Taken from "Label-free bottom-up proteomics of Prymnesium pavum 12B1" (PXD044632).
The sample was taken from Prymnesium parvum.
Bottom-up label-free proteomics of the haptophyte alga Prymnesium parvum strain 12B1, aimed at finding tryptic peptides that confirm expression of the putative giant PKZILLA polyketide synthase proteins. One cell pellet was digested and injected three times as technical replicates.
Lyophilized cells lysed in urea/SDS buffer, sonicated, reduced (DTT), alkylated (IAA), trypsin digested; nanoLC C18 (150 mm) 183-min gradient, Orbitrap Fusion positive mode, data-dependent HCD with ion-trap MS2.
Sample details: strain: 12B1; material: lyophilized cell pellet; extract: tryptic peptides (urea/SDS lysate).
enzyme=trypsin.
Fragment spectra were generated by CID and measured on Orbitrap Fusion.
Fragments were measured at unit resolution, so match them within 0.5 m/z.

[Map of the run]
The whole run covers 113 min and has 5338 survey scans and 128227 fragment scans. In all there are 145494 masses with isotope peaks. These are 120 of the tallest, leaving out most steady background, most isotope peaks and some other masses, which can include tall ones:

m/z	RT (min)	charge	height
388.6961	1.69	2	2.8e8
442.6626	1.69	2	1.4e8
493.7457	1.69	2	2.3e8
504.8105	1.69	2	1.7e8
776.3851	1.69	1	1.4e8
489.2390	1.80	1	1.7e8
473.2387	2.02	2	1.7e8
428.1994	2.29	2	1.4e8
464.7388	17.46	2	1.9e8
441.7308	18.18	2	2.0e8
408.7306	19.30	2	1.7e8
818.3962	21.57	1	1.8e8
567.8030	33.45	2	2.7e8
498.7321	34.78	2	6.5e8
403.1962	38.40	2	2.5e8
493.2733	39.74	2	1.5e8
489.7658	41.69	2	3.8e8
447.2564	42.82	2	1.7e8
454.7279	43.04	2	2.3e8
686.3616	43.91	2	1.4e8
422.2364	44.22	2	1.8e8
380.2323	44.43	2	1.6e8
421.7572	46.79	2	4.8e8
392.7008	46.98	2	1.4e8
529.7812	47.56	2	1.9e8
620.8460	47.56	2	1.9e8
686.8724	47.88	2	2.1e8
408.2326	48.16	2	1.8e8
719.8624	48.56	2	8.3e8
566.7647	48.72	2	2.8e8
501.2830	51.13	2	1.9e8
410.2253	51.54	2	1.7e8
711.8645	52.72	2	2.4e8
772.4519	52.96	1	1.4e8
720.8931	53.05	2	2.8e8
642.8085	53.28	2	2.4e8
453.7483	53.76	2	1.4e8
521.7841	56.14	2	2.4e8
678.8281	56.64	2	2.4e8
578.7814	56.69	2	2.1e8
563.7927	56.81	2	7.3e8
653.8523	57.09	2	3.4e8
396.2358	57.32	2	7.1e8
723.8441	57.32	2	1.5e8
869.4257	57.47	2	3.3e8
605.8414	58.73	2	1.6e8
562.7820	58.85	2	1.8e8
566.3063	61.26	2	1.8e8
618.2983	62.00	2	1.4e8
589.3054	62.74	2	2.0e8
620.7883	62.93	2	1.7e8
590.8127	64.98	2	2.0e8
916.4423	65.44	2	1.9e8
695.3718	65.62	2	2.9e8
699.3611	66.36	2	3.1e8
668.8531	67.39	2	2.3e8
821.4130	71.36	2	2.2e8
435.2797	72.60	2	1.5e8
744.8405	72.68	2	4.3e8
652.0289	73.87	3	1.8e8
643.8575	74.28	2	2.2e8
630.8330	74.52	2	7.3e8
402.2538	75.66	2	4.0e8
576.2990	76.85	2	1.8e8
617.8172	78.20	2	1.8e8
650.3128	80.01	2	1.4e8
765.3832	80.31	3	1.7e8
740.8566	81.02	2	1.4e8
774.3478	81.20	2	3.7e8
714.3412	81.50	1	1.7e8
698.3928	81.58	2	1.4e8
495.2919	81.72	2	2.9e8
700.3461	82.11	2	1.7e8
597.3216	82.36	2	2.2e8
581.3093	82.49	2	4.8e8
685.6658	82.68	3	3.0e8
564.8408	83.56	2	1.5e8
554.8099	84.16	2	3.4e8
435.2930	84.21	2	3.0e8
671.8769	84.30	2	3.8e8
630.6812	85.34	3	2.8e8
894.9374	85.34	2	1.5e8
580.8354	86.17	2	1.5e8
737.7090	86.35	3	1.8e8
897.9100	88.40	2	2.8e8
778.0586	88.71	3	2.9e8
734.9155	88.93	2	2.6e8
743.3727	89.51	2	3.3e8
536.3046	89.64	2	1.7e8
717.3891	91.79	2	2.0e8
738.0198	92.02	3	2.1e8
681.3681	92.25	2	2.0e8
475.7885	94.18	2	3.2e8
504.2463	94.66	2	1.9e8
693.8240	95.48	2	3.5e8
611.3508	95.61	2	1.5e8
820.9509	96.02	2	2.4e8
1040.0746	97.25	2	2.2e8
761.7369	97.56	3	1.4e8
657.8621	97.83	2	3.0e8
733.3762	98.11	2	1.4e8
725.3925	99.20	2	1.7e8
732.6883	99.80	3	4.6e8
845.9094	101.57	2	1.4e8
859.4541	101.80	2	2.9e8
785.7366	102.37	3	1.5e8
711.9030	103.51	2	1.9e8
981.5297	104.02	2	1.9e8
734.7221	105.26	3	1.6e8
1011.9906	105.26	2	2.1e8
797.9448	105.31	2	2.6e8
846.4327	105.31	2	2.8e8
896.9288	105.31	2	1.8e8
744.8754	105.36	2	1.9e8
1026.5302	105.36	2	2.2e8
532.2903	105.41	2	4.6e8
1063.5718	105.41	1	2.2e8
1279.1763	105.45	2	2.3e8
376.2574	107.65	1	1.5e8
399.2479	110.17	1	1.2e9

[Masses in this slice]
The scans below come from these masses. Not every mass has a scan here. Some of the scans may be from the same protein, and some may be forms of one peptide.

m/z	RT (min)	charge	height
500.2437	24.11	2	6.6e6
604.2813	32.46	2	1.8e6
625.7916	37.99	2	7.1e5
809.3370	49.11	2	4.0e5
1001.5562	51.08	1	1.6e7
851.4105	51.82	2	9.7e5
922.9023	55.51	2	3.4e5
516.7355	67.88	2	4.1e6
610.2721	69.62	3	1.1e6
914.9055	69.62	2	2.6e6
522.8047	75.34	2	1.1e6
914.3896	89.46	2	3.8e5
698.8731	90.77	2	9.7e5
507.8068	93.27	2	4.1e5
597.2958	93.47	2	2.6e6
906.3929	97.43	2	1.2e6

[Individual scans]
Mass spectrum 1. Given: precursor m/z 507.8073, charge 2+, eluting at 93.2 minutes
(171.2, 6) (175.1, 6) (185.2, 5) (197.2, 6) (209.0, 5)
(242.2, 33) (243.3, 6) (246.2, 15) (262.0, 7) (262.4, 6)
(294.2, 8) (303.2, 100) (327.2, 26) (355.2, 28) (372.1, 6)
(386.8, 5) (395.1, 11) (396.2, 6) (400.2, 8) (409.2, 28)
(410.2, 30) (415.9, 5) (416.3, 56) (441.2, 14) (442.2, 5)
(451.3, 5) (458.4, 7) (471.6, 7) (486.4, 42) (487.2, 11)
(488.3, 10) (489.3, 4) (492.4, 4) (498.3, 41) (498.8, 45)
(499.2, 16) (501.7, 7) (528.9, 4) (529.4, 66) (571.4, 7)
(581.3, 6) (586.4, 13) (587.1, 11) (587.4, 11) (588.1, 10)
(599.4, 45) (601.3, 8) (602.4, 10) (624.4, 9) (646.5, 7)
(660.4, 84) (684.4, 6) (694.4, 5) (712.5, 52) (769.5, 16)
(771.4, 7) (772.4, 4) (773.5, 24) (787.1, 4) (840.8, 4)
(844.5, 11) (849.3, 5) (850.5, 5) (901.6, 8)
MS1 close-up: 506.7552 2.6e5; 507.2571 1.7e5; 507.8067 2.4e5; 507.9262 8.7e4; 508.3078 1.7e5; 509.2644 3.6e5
Assignments:
- b2, 171.2
- y1, 175.1
- b3, 242.2
- y2, 246.2
- y3, 303.2
- a4, 327.2
- b4, 355.2
- y4, 416.3
- y9++, 451.3
- b5, 486.4
- b5 isotope, 487.2
- precursor-H2O++, 498.8
- y5, 529.4
- b6-H2O, 581.3
- b6, 599.4
- y6, 660.4
- b7-H2O, 694.4
- b7, 712.5
- b8, 769.5
- y7, 773.5
- y8, 844.5
- y9, 901.6
Sequence: LGALMLLGAR [secure, 99%]

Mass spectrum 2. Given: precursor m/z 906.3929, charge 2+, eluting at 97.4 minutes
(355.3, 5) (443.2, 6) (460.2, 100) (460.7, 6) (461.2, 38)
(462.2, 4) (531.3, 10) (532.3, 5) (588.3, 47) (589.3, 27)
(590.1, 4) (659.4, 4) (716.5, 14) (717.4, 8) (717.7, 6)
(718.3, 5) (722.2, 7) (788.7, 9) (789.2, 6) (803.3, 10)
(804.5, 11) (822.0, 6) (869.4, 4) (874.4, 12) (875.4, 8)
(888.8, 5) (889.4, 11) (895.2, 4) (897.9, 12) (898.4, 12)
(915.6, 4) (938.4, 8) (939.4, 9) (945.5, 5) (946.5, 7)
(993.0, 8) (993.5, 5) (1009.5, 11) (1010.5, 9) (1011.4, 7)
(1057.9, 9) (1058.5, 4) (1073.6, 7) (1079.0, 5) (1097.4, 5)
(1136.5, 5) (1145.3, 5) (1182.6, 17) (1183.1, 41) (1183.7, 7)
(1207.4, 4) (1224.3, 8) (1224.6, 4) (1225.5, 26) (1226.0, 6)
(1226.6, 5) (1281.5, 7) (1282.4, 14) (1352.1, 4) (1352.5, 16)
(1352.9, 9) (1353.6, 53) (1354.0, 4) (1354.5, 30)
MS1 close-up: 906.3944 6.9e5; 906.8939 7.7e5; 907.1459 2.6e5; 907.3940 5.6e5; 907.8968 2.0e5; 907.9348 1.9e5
Assignments:
- y4-NH3, 443.2
- y4, 460.2
- y5, 531.3
- y5 isotope, 532.3
- y6, 588.3
- y7, 659.4
- y8, 716.5
- y8 isotope, 717.4
- y9, 803.3
- y10, 874.4
- y10 isotope, 875.4
- b8, 938.4
- y11, 945.5
- b9, 1009.5
- y12, 1073.6
- b11-NH3, 1136.5
- b12-NH3, 1207.4
- b12, 1224.6
- b13, 1281.5
- b14, 1352.5
Sequence: C[Pyro-carbamidomethyl]IMSTYQAASGAGAPGMR [favoured, 65%]; else something else [outside chance, 35%]

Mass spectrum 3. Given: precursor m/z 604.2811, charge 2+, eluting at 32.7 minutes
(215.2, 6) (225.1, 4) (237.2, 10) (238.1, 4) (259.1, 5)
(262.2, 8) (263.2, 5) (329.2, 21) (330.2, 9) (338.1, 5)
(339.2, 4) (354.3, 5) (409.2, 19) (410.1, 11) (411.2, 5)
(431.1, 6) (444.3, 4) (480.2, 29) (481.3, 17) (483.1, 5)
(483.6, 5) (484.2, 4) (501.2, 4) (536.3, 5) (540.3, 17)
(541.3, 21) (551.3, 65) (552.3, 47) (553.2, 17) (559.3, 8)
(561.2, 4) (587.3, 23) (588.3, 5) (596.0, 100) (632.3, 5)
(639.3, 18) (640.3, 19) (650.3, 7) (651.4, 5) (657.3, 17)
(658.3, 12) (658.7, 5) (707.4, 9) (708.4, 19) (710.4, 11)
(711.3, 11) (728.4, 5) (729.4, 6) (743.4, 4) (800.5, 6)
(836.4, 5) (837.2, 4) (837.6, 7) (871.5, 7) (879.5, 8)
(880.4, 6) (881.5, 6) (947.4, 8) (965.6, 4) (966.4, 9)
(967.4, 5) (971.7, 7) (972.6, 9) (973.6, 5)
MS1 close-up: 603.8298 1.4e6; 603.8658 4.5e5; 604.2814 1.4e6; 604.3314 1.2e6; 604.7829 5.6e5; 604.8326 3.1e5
Assignments:
- a2, 215.2
- b2-H2O, 225.1
- y2, 262.2
- y3, 409.2
- y4, 480.2
- b4, 501.2
- b5-H2O, 540.3
- y5, 551.3
- y6-H2O, 632.3
- b6-H2O, 639.3
- y6, 650.3
- b6, 657.3
- y7, 707.4
- b7-H2O, 710.4
- b7, 728.4
- y8, 836.4
- y9-H2O, 947.4
Sequence: ELEEGVAAM[Oxidation]SR [secure, 99%]

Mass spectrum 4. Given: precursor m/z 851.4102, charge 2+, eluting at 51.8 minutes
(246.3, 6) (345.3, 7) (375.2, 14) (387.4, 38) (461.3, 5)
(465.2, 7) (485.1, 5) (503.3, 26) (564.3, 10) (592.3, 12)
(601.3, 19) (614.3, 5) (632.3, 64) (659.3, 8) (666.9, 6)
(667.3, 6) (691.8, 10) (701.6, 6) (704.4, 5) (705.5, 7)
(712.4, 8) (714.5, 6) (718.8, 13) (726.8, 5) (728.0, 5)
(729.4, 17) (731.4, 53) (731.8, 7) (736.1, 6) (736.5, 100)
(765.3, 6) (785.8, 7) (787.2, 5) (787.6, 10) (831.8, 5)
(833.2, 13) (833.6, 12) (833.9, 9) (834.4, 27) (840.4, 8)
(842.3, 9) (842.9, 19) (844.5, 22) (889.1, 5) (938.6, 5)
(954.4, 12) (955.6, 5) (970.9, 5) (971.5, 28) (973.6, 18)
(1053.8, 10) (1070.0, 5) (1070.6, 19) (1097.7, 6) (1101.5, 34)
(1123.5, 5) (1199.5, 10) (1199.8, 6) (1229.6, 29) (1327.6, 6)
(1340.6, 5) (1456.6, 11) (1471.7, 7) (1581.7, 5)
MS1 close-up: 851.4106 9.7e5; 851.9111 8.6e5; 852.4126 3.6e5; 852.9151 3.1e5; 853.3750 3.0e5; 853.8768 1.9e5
Assignments:
- y2, 246.3
- b3, 345.3
- y3, 375.2
- y4, 503.3
- b5, 601.3
- y5-H2O, 614.3
- y5, 632.3
- b6-NH3, 712.4
- y6-NH3, 714.5
- b6, 729.4
- y6, 731.4
- y12++, 736.5
- y13++, 785.8
- b7-H2O, 840.4
- precursor-H2O++, 842.3
- y7, 844.5
- b8-NH3, 954.4
- b8, 971.5
- y8, 973.6
- b9, 1070.6
- y9, 1101.5
- b10, 1199.5
- y10, 1229.6
- b11, 1327.6
- y11-NH3, 1340.6
- b12, 1456.6
- y12, 1471.7
Sequence: MVNQQQEIVEQEAR [secure, 99%]

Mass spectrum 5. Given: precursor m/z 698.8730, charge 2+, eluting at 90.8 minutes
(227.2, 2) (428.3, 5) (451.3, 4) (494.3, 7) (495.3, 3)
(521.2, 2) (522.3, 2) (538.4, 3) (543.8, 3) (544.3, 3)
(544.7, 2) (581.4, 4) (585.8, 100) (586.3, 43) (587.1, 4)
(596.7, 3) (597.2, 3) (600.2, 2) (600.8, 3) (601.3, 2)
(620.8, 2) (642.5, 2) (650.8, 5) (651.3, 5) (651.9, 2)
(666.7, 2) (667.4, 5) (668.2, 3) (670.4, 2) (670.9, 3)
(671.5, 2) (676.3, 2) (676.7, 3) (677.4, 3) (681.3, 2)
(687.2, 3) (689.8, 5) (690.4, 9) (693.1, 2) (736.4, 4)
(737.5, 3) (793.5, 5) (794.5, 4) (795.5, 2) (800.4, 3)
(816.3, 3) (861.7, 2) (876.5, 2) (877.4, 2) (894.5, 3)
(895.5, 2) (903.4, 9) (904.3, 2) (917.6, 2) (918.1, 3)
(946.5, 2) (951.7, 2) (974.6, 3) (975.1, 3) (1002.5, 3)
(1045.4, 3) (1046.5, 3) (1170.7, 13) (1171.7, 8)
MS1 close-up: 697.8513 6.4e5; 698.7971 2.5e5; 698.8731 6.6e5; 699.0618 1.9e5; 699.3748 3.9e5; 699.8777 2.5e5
Assignments:
- b2, 227.2
- y3, 451.3
- b5, 494.3
- b5 isotope, 495.3
- y4-NH3, 521.2
- y4, 538.4
- b6, 581.4
- y10++, 585.8
- precursor-H2O++, 689.8
- y7, 903.4
- y7 isotope, 904.3
- b9, 946.5
- y8, 1002.5
- y10, 1170.7
- y10 isotope, 1171.7
Sequence: LLPAVSDYSYLR [secure, 99%]

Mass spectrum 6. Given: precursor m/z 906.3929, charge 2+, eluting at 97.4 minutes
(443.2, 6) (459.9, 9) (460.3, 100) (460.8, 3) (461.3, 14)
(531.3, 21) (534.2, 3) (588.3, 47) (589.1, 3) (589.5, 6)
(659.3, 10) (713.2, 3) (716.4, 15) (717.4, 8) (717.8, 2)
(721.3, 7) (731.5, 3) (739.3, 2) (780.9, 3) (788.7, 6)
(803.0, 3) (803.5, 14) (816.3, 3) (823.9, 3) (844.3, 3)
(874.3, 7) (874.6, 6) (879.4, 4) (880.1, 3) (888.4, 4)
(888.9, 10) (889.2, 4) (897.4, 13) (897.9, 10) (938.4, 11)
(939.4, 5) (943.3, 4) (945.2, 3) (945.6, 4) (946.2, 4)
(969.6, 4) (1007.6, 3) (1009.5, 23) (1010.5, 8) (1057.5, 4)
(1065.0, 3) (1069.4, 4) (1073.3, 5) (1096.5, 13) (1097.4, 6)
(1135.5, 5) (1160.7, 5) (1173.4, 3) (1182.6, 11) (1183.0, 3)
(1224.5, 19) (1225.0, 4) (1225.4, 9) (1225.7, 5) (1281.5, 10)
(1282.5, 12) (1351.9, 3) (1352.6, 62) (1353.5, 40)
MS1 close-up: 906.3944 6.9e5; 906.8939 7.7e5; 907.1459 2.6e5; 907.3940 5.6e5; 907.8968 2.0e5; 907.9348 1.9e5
Assignments:
- y4-NH3, 443.2
- y4, 460.3
- y5, 531.3
- y6, 588.3
- y7, 659.3
- y8, 716.4
- y8 isotope, 717.4
- b6-H2O, 721.3
- b6, 739.3
- y9, 803.5
- precursor-H2O++, 897.4
- b8, 938.4
- b8 isotope, 939.4
- y11, 945.6
- b9, 1009.5
- b9 isotope, 1010.5
- b10, 1096.5
- b10 isotope, 1097.4
- b11-H2O, 1135.5
- b12, 1224.5
- b13, 1281.5
- b14, 1352.6
- b14 isotope, 1353.5
Sequence: C[Pyro-carbamidomethyl]IMSTYQAASGAGAPGMR [favoured, 70%]; else something else [outside chance, 30%]

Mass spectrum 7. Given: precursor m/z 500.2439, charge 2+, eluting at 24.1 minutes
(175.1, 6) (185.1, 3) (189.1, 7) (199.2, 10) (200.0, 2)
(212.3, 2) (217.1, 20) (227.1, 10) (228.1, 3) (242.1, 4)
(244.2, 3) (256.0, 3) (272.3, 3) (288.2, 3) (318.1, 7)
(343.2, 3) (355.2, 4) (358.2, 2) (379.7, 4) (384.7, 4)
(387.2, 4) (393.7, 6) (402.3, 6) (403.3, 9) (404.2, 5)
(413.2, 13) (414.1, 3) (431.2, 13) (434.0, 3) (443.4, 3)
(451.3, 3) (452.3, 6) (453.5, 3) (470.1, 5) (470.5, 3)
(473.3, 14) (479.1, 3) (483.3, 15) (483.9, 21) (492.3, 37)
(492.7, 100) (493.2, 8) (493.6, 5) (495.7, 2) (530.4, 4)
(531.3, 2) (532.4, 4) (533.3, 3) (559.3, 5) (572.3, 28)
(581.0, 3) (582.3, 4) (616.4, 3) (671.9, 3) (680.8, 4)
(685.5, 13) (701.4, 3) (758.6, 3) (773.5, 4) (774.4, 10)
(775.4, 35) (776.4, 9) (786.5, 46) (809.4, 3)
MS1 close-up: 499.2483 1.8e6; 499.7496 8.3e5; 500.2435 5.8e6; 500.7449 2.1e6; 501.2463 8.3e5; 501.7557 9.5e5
Assignments: none made
Sequence: not identified

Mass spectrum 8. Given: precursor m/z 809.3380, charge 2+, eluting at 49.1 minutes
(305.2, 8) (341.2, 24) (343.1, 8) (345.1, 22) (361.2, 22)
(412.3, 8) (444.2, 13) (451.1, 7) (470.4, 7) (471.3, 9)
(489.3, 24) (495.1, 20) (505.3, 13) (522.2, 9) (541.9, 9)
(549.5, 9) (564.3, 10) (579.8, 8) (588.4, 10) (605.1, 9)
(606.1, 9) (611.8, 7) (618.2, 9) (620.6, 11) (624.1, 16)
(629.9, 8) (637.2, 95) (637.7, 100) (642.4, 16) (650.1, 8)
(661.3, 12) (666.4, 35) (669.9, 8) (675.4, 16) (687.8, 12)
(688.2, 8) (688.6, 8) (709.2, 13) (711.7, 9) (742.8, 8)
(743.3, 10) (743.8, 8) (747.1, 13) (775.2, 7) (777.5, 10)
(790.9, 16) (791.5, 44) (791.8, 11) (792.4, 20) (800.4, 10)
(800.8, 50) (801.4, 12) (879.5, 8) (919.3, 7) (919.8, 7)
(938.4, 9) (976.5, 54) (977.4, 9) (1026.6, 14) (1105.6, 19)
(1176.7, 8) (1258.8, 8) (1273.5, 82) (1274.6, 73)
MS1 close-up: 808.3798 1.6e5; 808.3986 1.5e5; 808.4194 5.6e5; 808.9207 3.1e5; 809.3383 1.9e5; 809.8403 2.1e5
Assignments:
- y2-H2O, 343.1
- b4, 345.1
- y2, 361.2
- y3-H2O, 471.3
- y3, 489.3
- y10-H2O++, 579.8
- y4, 618.2
- y11++, 637.7
- b7, 642.4
- y5, 675.4
- y12++, 687.8
- precursor-H2O++, 800.8
- y8, 976.5
- y8 isotope, 977.4
- y9, 1105.6
- y10, 1176.7
- y11, 1273.5
- y11 isotope, 1274.6
Sequence: GDATPAEGDEGEQWR [secure, 99%]

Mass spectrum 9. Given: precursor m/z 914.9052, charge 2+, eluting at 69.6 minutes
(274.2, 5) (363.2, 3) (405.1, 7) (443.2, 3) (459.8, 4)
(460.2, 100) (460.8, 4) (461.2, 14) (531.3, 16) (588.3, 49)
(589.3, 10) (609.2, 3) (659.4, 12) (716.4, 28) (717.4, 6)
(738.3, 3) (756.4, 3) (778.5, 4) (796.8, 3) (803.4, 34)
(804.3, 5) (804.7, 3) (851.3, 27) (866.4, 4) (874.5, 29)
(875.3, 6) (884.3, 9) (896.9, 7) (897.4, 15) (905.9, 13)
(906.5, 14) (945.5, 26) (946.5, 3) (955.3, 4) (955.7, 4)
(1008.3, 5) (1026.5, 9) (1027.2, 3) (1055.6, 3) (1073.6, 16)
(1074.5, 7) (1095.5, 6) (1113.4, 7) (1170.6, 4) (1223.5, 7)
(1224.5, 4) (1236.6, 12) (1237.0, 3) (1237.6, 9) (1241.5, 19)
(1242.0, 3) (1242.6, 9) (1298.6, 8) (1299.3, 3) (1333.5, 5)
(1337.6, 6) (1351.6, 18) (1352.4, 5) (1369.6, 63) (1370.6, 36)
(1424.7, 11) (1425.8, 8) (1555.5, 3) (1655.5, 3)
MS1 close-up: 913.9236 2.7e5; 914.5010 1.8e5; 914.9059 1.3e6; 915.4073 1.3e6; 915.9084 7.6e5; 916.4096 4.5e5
Assignments:
- b2, 274.2
- y3, 363.2
- b3, 405.1
- y4-NH3, 443.2
- y4, 460.2
- y5, 531.3
- y6, 588.3
- y6 isotope, 589.3
- y7, 659.4
- y8, 716.4
- y8 isotope, 717.4
- b6-H2O, 738.3
- b6, 756.4
- y16++, 778.5
- y9, 803.4
- y9 isotope, 804.3
- b7-H2O, 866.4
- y10, 874.5
- y10 isotope, 875.3
- b7, 884.3
- precursor-H2O++, 905.9
- y11, 945.5
- y11 isotope, 946.5
- b8, 955.3
- b9, 1026.5
- y12-H2O, 1055.6
- y12, 1073.6
- y12 isotope, 1074.5
- b10-H2O, 1095.5
- b10, 1113.4
- b11, 1170.6
- b12-H2O, 1223.5
- y13, 1236.6
- b12, 1241.5
- b13, 1298.6
- y14, 1337.6
- b14-H2O, 1351.6
- b14-H2O isotope, 1352.4
- b14, 1369.6
- b14 isotope, 1370.6
- y15, 1424.7
- y15 isotope, 1425.8
Sequence: C[Carbamidomethyl]IMSTYQAASGAGAPGMR [secure, 99%]

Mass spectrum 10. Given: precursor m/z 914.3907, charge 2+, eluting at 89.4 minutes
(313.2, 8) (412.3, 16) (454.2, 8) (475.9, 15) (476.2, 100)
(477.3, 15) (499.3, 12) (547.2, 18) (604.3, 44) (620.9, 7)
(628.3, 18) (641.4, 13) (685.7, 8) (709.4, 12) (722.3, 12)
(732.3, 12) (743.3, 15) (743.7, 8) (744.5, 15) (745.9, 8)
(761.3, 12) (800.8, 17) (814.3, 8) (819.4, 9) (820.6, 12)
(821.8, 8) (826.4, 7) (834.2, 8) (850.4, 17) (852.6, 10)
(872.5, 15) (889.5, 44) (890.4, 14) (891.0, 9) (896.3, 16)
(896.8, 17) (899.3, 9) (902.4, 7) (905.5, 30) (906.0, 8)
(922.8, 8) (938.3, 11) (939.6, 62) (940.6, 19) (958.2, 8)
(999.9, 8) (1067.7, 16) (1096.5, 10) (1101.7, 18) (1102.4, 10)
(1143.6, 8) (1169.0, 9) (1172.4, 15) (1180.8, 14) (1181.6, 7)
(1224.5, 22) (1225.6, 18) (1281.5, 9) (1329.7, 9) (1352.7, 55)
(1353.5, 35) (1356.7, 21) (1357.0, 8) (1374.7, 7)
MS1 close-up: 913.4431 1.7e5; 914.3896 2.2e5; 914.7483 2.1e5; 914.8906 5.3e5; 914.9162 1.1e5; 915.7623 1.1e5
Assignments:
- y4, 476.2
- y4 isotope, 477.3
- y5, 547.2
- y6, 604.3
- y8, 732.3
- y9, 819.4
- b7-NH3, 850.4
- precursor-H2O++, 905.5
- b8, 938.3
- b10, 1096.5
- b12, 1224.5
- b12 isotope, 1225.6
- b13, 1281.5
- b14, 1352.7
Sequence: C[Pyro-carbamidomethyl]IMSTYQAASGAGAPGM[Oxidation]R [outside chance, 25%]; else C[Pyro-carbamidomethyl]IMSTYQAASGAGAP[Oxidation]GMR [outside chance, 15%]; else something else [uncertain, 60%]
Positional isomers that this scan does not fully resolve.

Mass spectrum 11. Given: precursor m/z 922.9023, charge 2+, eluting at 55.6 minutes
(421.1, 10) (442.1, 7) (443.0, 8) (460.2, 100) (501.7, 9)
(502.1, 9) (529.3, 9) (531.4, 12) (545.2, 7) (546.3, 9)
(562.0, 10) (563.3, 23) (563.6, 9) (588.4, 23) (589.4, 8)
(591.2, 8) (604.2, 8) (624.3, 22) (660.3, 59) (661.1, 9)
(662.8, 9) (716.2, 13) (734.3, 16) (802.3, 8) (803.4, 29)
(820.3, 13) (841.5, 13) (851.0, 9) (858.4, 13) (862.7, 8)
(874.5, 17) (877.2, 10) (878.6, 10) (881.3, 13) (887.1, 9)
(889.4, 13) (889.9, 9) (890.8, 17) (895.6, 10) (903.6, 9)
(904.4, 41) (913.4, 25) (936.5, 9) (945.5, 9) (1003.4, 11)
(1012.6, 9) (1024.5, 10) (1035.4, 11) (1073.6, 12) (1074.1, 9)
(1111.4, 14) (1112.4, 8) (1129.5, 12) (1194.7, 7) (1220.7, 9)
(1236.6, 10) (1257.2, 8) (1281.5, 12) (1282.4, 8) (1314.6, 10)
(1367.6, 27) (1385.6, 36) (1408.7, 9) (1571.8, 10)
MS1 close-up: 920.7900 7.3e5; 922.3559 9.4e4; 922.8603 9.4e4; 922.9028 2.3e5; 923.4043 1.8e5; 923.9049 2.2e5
Relative to scan 9, the neutral mass is about 15.99 Da heavier. The peaks in common include that scan's y4, y5, y6, y9, y10, y11, y12 and y13. Shifted by that mass: that scan's b3 to 421.1, b10 to 1129.5, b13 to 1314.6, b14 to 1385.6.
Assignments:
- b3, 421.1
- y4-H2O, 442.1
- y4, 460.2
- y5, 531.4
- y6, 588.4
- y6 isotope, 589.4
- b5-H2O, 591.2
- y14-H2O++, 660.3
- y9, 803.4
- y10, 874.5
- y11, 945.5
- b9-H2O, 1024.5
- y12, 1073.6
- b10, 1129.5
- y13, 1236.6
- b13, 1314.6
- b14-H2O, 1367.6
- b14, 1385.6
- y16, 1571.8
Sequence: C[Carbamidomethyl]IM[Oxidation]STYQAASGAGAPGMR [secure, 99%]

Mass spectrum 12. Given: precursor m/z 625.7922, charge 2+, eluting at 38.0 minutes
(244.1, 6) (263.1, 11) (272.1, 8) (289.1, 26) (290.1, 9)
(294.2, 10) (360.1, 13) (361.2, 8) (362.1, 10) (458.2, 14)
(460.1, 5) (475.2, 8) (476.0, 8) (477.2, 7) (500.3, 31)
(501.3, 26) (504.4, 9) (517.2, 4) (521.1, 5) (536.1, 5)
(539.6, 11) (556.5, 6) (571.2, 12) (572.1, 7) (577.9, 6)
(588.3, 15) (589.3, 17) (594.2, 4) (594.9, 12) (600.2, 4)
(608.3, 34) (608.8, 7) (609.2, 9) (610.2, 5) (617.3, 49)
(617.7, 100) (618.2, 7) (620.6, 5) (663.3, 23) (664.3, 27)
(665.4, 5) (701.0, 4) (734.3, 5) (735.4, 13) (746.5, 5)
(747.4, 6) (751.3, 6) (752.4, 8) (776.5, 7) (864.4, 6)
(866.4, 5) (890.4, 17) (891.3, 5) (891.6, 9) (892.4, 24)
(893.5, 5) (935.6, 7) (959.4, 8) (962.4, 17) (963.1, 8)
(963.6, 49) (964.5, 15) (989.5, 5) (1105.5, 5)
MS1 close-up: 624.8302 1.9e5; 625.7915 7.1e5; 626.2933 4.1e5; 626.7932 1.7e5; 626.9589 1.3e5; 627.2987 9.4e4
Assignments:
- b2, 289.1
- b3, 360.1
- b4-NH3, 458.2
- b4, 475.2
- y5, 500.3
- b5-NH3, 571.2
- b5, 588.3
- precursor-H2O++, 617.3
- precursor-NH3++, 617.7
- y6, 663.3
- b6-NH3, 734.3
- b6, 751.3
- y7, 776.5
- y9 or b8, 962.4
Sequence: C[Carbamidomethyl]QADIYPNAAK [secure, 99%]

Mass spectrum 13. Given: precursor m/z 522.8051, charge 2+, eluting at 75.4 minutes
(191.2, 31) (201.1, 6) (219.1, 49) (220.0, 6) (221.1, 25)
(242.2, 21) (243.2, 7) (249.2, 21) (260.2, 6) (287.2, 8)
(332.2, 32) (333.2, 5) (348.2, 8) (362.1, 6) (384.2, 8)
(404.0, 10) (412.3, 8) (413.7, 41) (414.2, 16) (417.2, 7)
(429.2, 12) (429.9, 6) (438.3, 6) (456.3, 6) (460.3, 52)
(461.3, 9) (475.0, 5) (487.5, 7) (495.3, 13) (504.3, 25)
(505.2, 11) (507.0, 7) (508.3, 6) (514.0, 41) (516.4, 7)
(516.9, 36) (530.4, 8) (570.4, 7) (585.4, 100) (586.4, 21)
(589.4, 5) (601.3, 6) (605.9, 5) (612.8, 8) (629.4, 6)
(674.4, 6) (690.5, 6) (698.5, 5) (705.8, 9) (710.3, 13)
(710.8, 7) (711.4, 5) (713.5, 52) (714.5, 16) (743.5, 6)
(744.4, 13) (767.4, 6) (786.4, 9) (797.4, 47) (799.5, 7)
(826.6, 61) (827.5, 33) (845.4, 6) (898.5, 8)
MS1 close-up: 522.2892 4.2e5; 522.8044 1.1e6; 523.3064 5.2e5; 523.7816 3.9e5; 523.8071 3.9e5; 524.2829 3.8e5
Assignments:
- a2, 191.2
- b2-H2O, 201.1
- b2, 219.1
- b3, 332.2
- y7++, 413.7
- b4, 460.3
- b4 isotope, 461.3
- precursor-H2O++, 514.0
- y5, 585.4
- y5 isotope, 586.4
- y6, 713.5
- y6 isotope, 714.5
- b7, 799.5
- y7, 826.6
- y7 isotope, 827.5
- b8, 898.5
Sequence: AFLQPELVK [probable, 90%]

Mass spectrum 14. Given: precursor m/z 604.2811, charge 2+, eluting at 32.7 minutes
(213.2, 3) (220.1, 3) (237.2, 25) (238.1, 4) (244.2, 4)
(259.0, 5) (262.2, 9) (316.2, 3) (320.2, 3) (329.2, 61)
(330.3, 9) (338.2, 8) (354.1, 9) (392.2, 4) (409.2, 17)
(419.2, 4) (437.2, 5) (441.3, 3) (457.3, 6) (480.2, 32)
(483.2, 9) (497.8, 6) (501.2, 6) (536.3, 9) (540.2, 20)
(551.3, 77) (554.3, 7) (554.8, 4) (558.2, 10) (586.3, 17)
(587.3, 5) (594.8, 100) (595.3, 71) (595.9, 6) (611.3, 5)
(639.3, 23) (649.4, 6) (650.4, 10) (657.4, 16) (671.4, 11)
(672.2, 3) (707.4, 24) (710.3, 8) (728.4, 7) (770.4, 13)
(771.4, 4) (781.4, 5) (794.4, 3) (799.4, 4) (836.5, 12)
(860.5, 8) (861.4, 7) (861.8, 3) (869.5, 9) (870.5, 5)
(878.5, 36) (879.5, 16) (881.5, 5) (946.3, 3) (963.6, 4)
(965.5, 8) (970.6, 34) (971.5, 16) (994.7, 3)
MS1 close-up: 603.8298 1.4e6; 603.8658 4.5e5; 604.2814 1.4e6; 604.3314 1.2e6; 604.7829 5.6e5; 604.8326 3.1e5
Same precursor as scan 3 and at about the same time. Shared peaks include that scan's b7, y2, y3, y4, y5, y6, y7 and y8.
Assignments:
- y2-H2O, 244.2
- y2, 262.2
- b3-H2O or y7++, 354.1
- y3-NH3, 392.2
- y3, 409.2
- y4, 480.2
- b4-H2O, 483.2
- b4, 501.2
- b5-H2O or y10++, 540.2
- y5, 551.3
- b5, 558.2
- precursor-H2O++, 594.8
- b6-H2O, 639.3
- y6, 650.4
- b6, 657.4
- y7, 707.4
- b7-H2O, 710.3
- b7, 728.4
- b8-H2O, 781.4
- b8, 799.4
- y8, 836.5
- b9, 946.3
- y9, 965.5
Sequence: ELEEGVAAM[Oxidation]SR [secure, 99%]

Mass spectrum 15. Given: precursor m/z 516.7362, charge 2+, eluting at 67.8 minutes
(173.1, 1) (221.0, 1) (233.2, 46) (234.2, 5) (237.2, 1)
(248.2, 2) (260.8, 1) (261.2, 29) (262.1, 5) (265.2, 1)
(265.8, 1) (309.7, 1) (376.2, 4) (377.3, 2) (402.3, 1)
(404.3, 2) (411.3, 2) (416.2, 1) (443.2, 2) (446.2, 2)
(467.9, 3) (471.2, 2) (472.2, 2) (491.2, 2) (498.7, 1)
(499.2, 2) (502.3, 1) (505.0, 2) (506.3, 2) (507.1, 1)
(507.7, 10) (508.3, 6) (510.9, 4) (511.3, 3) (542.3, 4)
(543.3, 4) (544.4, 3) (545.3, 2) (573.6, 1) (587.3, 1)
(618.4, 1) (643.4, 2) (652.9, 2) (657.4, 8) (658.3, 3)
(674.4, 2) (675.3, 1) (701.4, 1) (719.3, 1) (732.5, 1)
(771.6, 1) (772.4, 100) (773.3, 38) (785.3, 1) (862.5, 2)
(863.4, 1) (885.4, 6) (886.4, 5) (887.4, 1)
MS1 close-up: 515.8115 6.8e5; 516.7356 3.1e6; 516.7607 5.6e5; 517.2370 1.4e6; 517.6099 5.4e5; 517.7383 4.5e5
Assignments:
- a2, 233.2
- y2, 248.2
- b2, 261.2
- b3, 376.2
- b3 isotope, 377.3
- y3, 411.3
- b4, 491.2
- precursor-H2O++, 507.7
- y4, 542.3
- y5, 657.4
- y5 isotope, 658.3
- y6, 772.4
- y6 isotope, 773.3
- y7, 885.4
Sequence: FLDDMYTK [secure, 99%]

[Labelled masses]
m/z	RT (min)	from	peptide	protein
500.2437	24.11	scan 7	unknown	-
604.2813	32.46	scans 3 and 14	ELEEGVAAM[Oxidation]SR	aspartate-semialdehyde dehydrogenase (A0AB34JIF0)
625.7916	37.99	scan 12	C[Carbamidomethyl]QADIYPNAAK	Uncharacterized protein (A0AB34K3F7)
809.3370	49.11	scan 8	GDATPAEGDEGEQWR	Uncharacterized protein (A0AB34IFV0)
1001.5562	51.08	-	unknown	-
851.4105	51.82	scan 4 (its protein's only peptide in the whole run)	MVNQQQEIVEQEAR	rRNA-processing protein EBP2 (A0AB34ISA6) (rests on one peptide)
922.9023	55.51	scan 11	C[Carbamidomethyl]IM[Oxidation]STYQAASGAGAPGMR	aspartate-semialdehyde dehydrogenase (A0AB34JIF0)
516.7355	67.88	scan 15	FLDDMYTK	aspartate-semialdehyde dehydrogenase (A0AB34JIF0)
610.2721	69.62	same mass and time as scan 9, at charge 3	C[Carbamidomethyl]IMSTYQAASGAGAPGMR	aspartate-semialdehyde dehydrogenase (A0AB34JIF0)
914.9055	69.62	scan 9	C[Carbamidomethyl]IMSTYQAASGAGAPGMR	aspartate-semialdehyde dehydrogenase (A0AB34JIF0)
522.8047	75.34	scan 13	AFLQPELVK	Uncharacterized protein (A0AB34IFV0)
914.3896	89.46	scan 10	C[Pyro-carbamidomethyl]IMSTYQAASGAGAPGM[Oxidation]R (only a guess)	aspartate-semialdehyde dehydrogenase (A0AB34JIF0), if the peptide is right
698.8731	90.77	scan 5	LLPAVSDYSYLR	Uncharacterized protein (A0AB34IFV0)
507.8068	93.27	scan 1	LGALMLLGAR	Uncharacterized protein (A0AB34IFV0)
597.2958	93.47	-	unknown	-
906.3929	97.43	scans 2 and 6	C[Pyro-carbamidomethyl]IMSTYQAASGAGAPGMR (uncertain)	aspartate-semialdehyde dehydrogenase (A0AB34JIF0), if the peptide is right

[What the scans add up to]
- Scans 1, 5, 8 and 13: 4 peptides of Uncharacterized protein (AB1Y20_014294, A0AB34IFV0). These scans cover residues 277-303, 610-618 and 1060-1069 of its 1292 residues.
- Scans 3, 9, 11, 14 and 15: 3 peptides of aspartate-semialdehyde dehydrogenase (AB1Y20_021501, A0AB34JIF0). These scans cover residues 207-235 and 259-266 of its 390 residues. Scans 2, 6 and 10 may belong here too.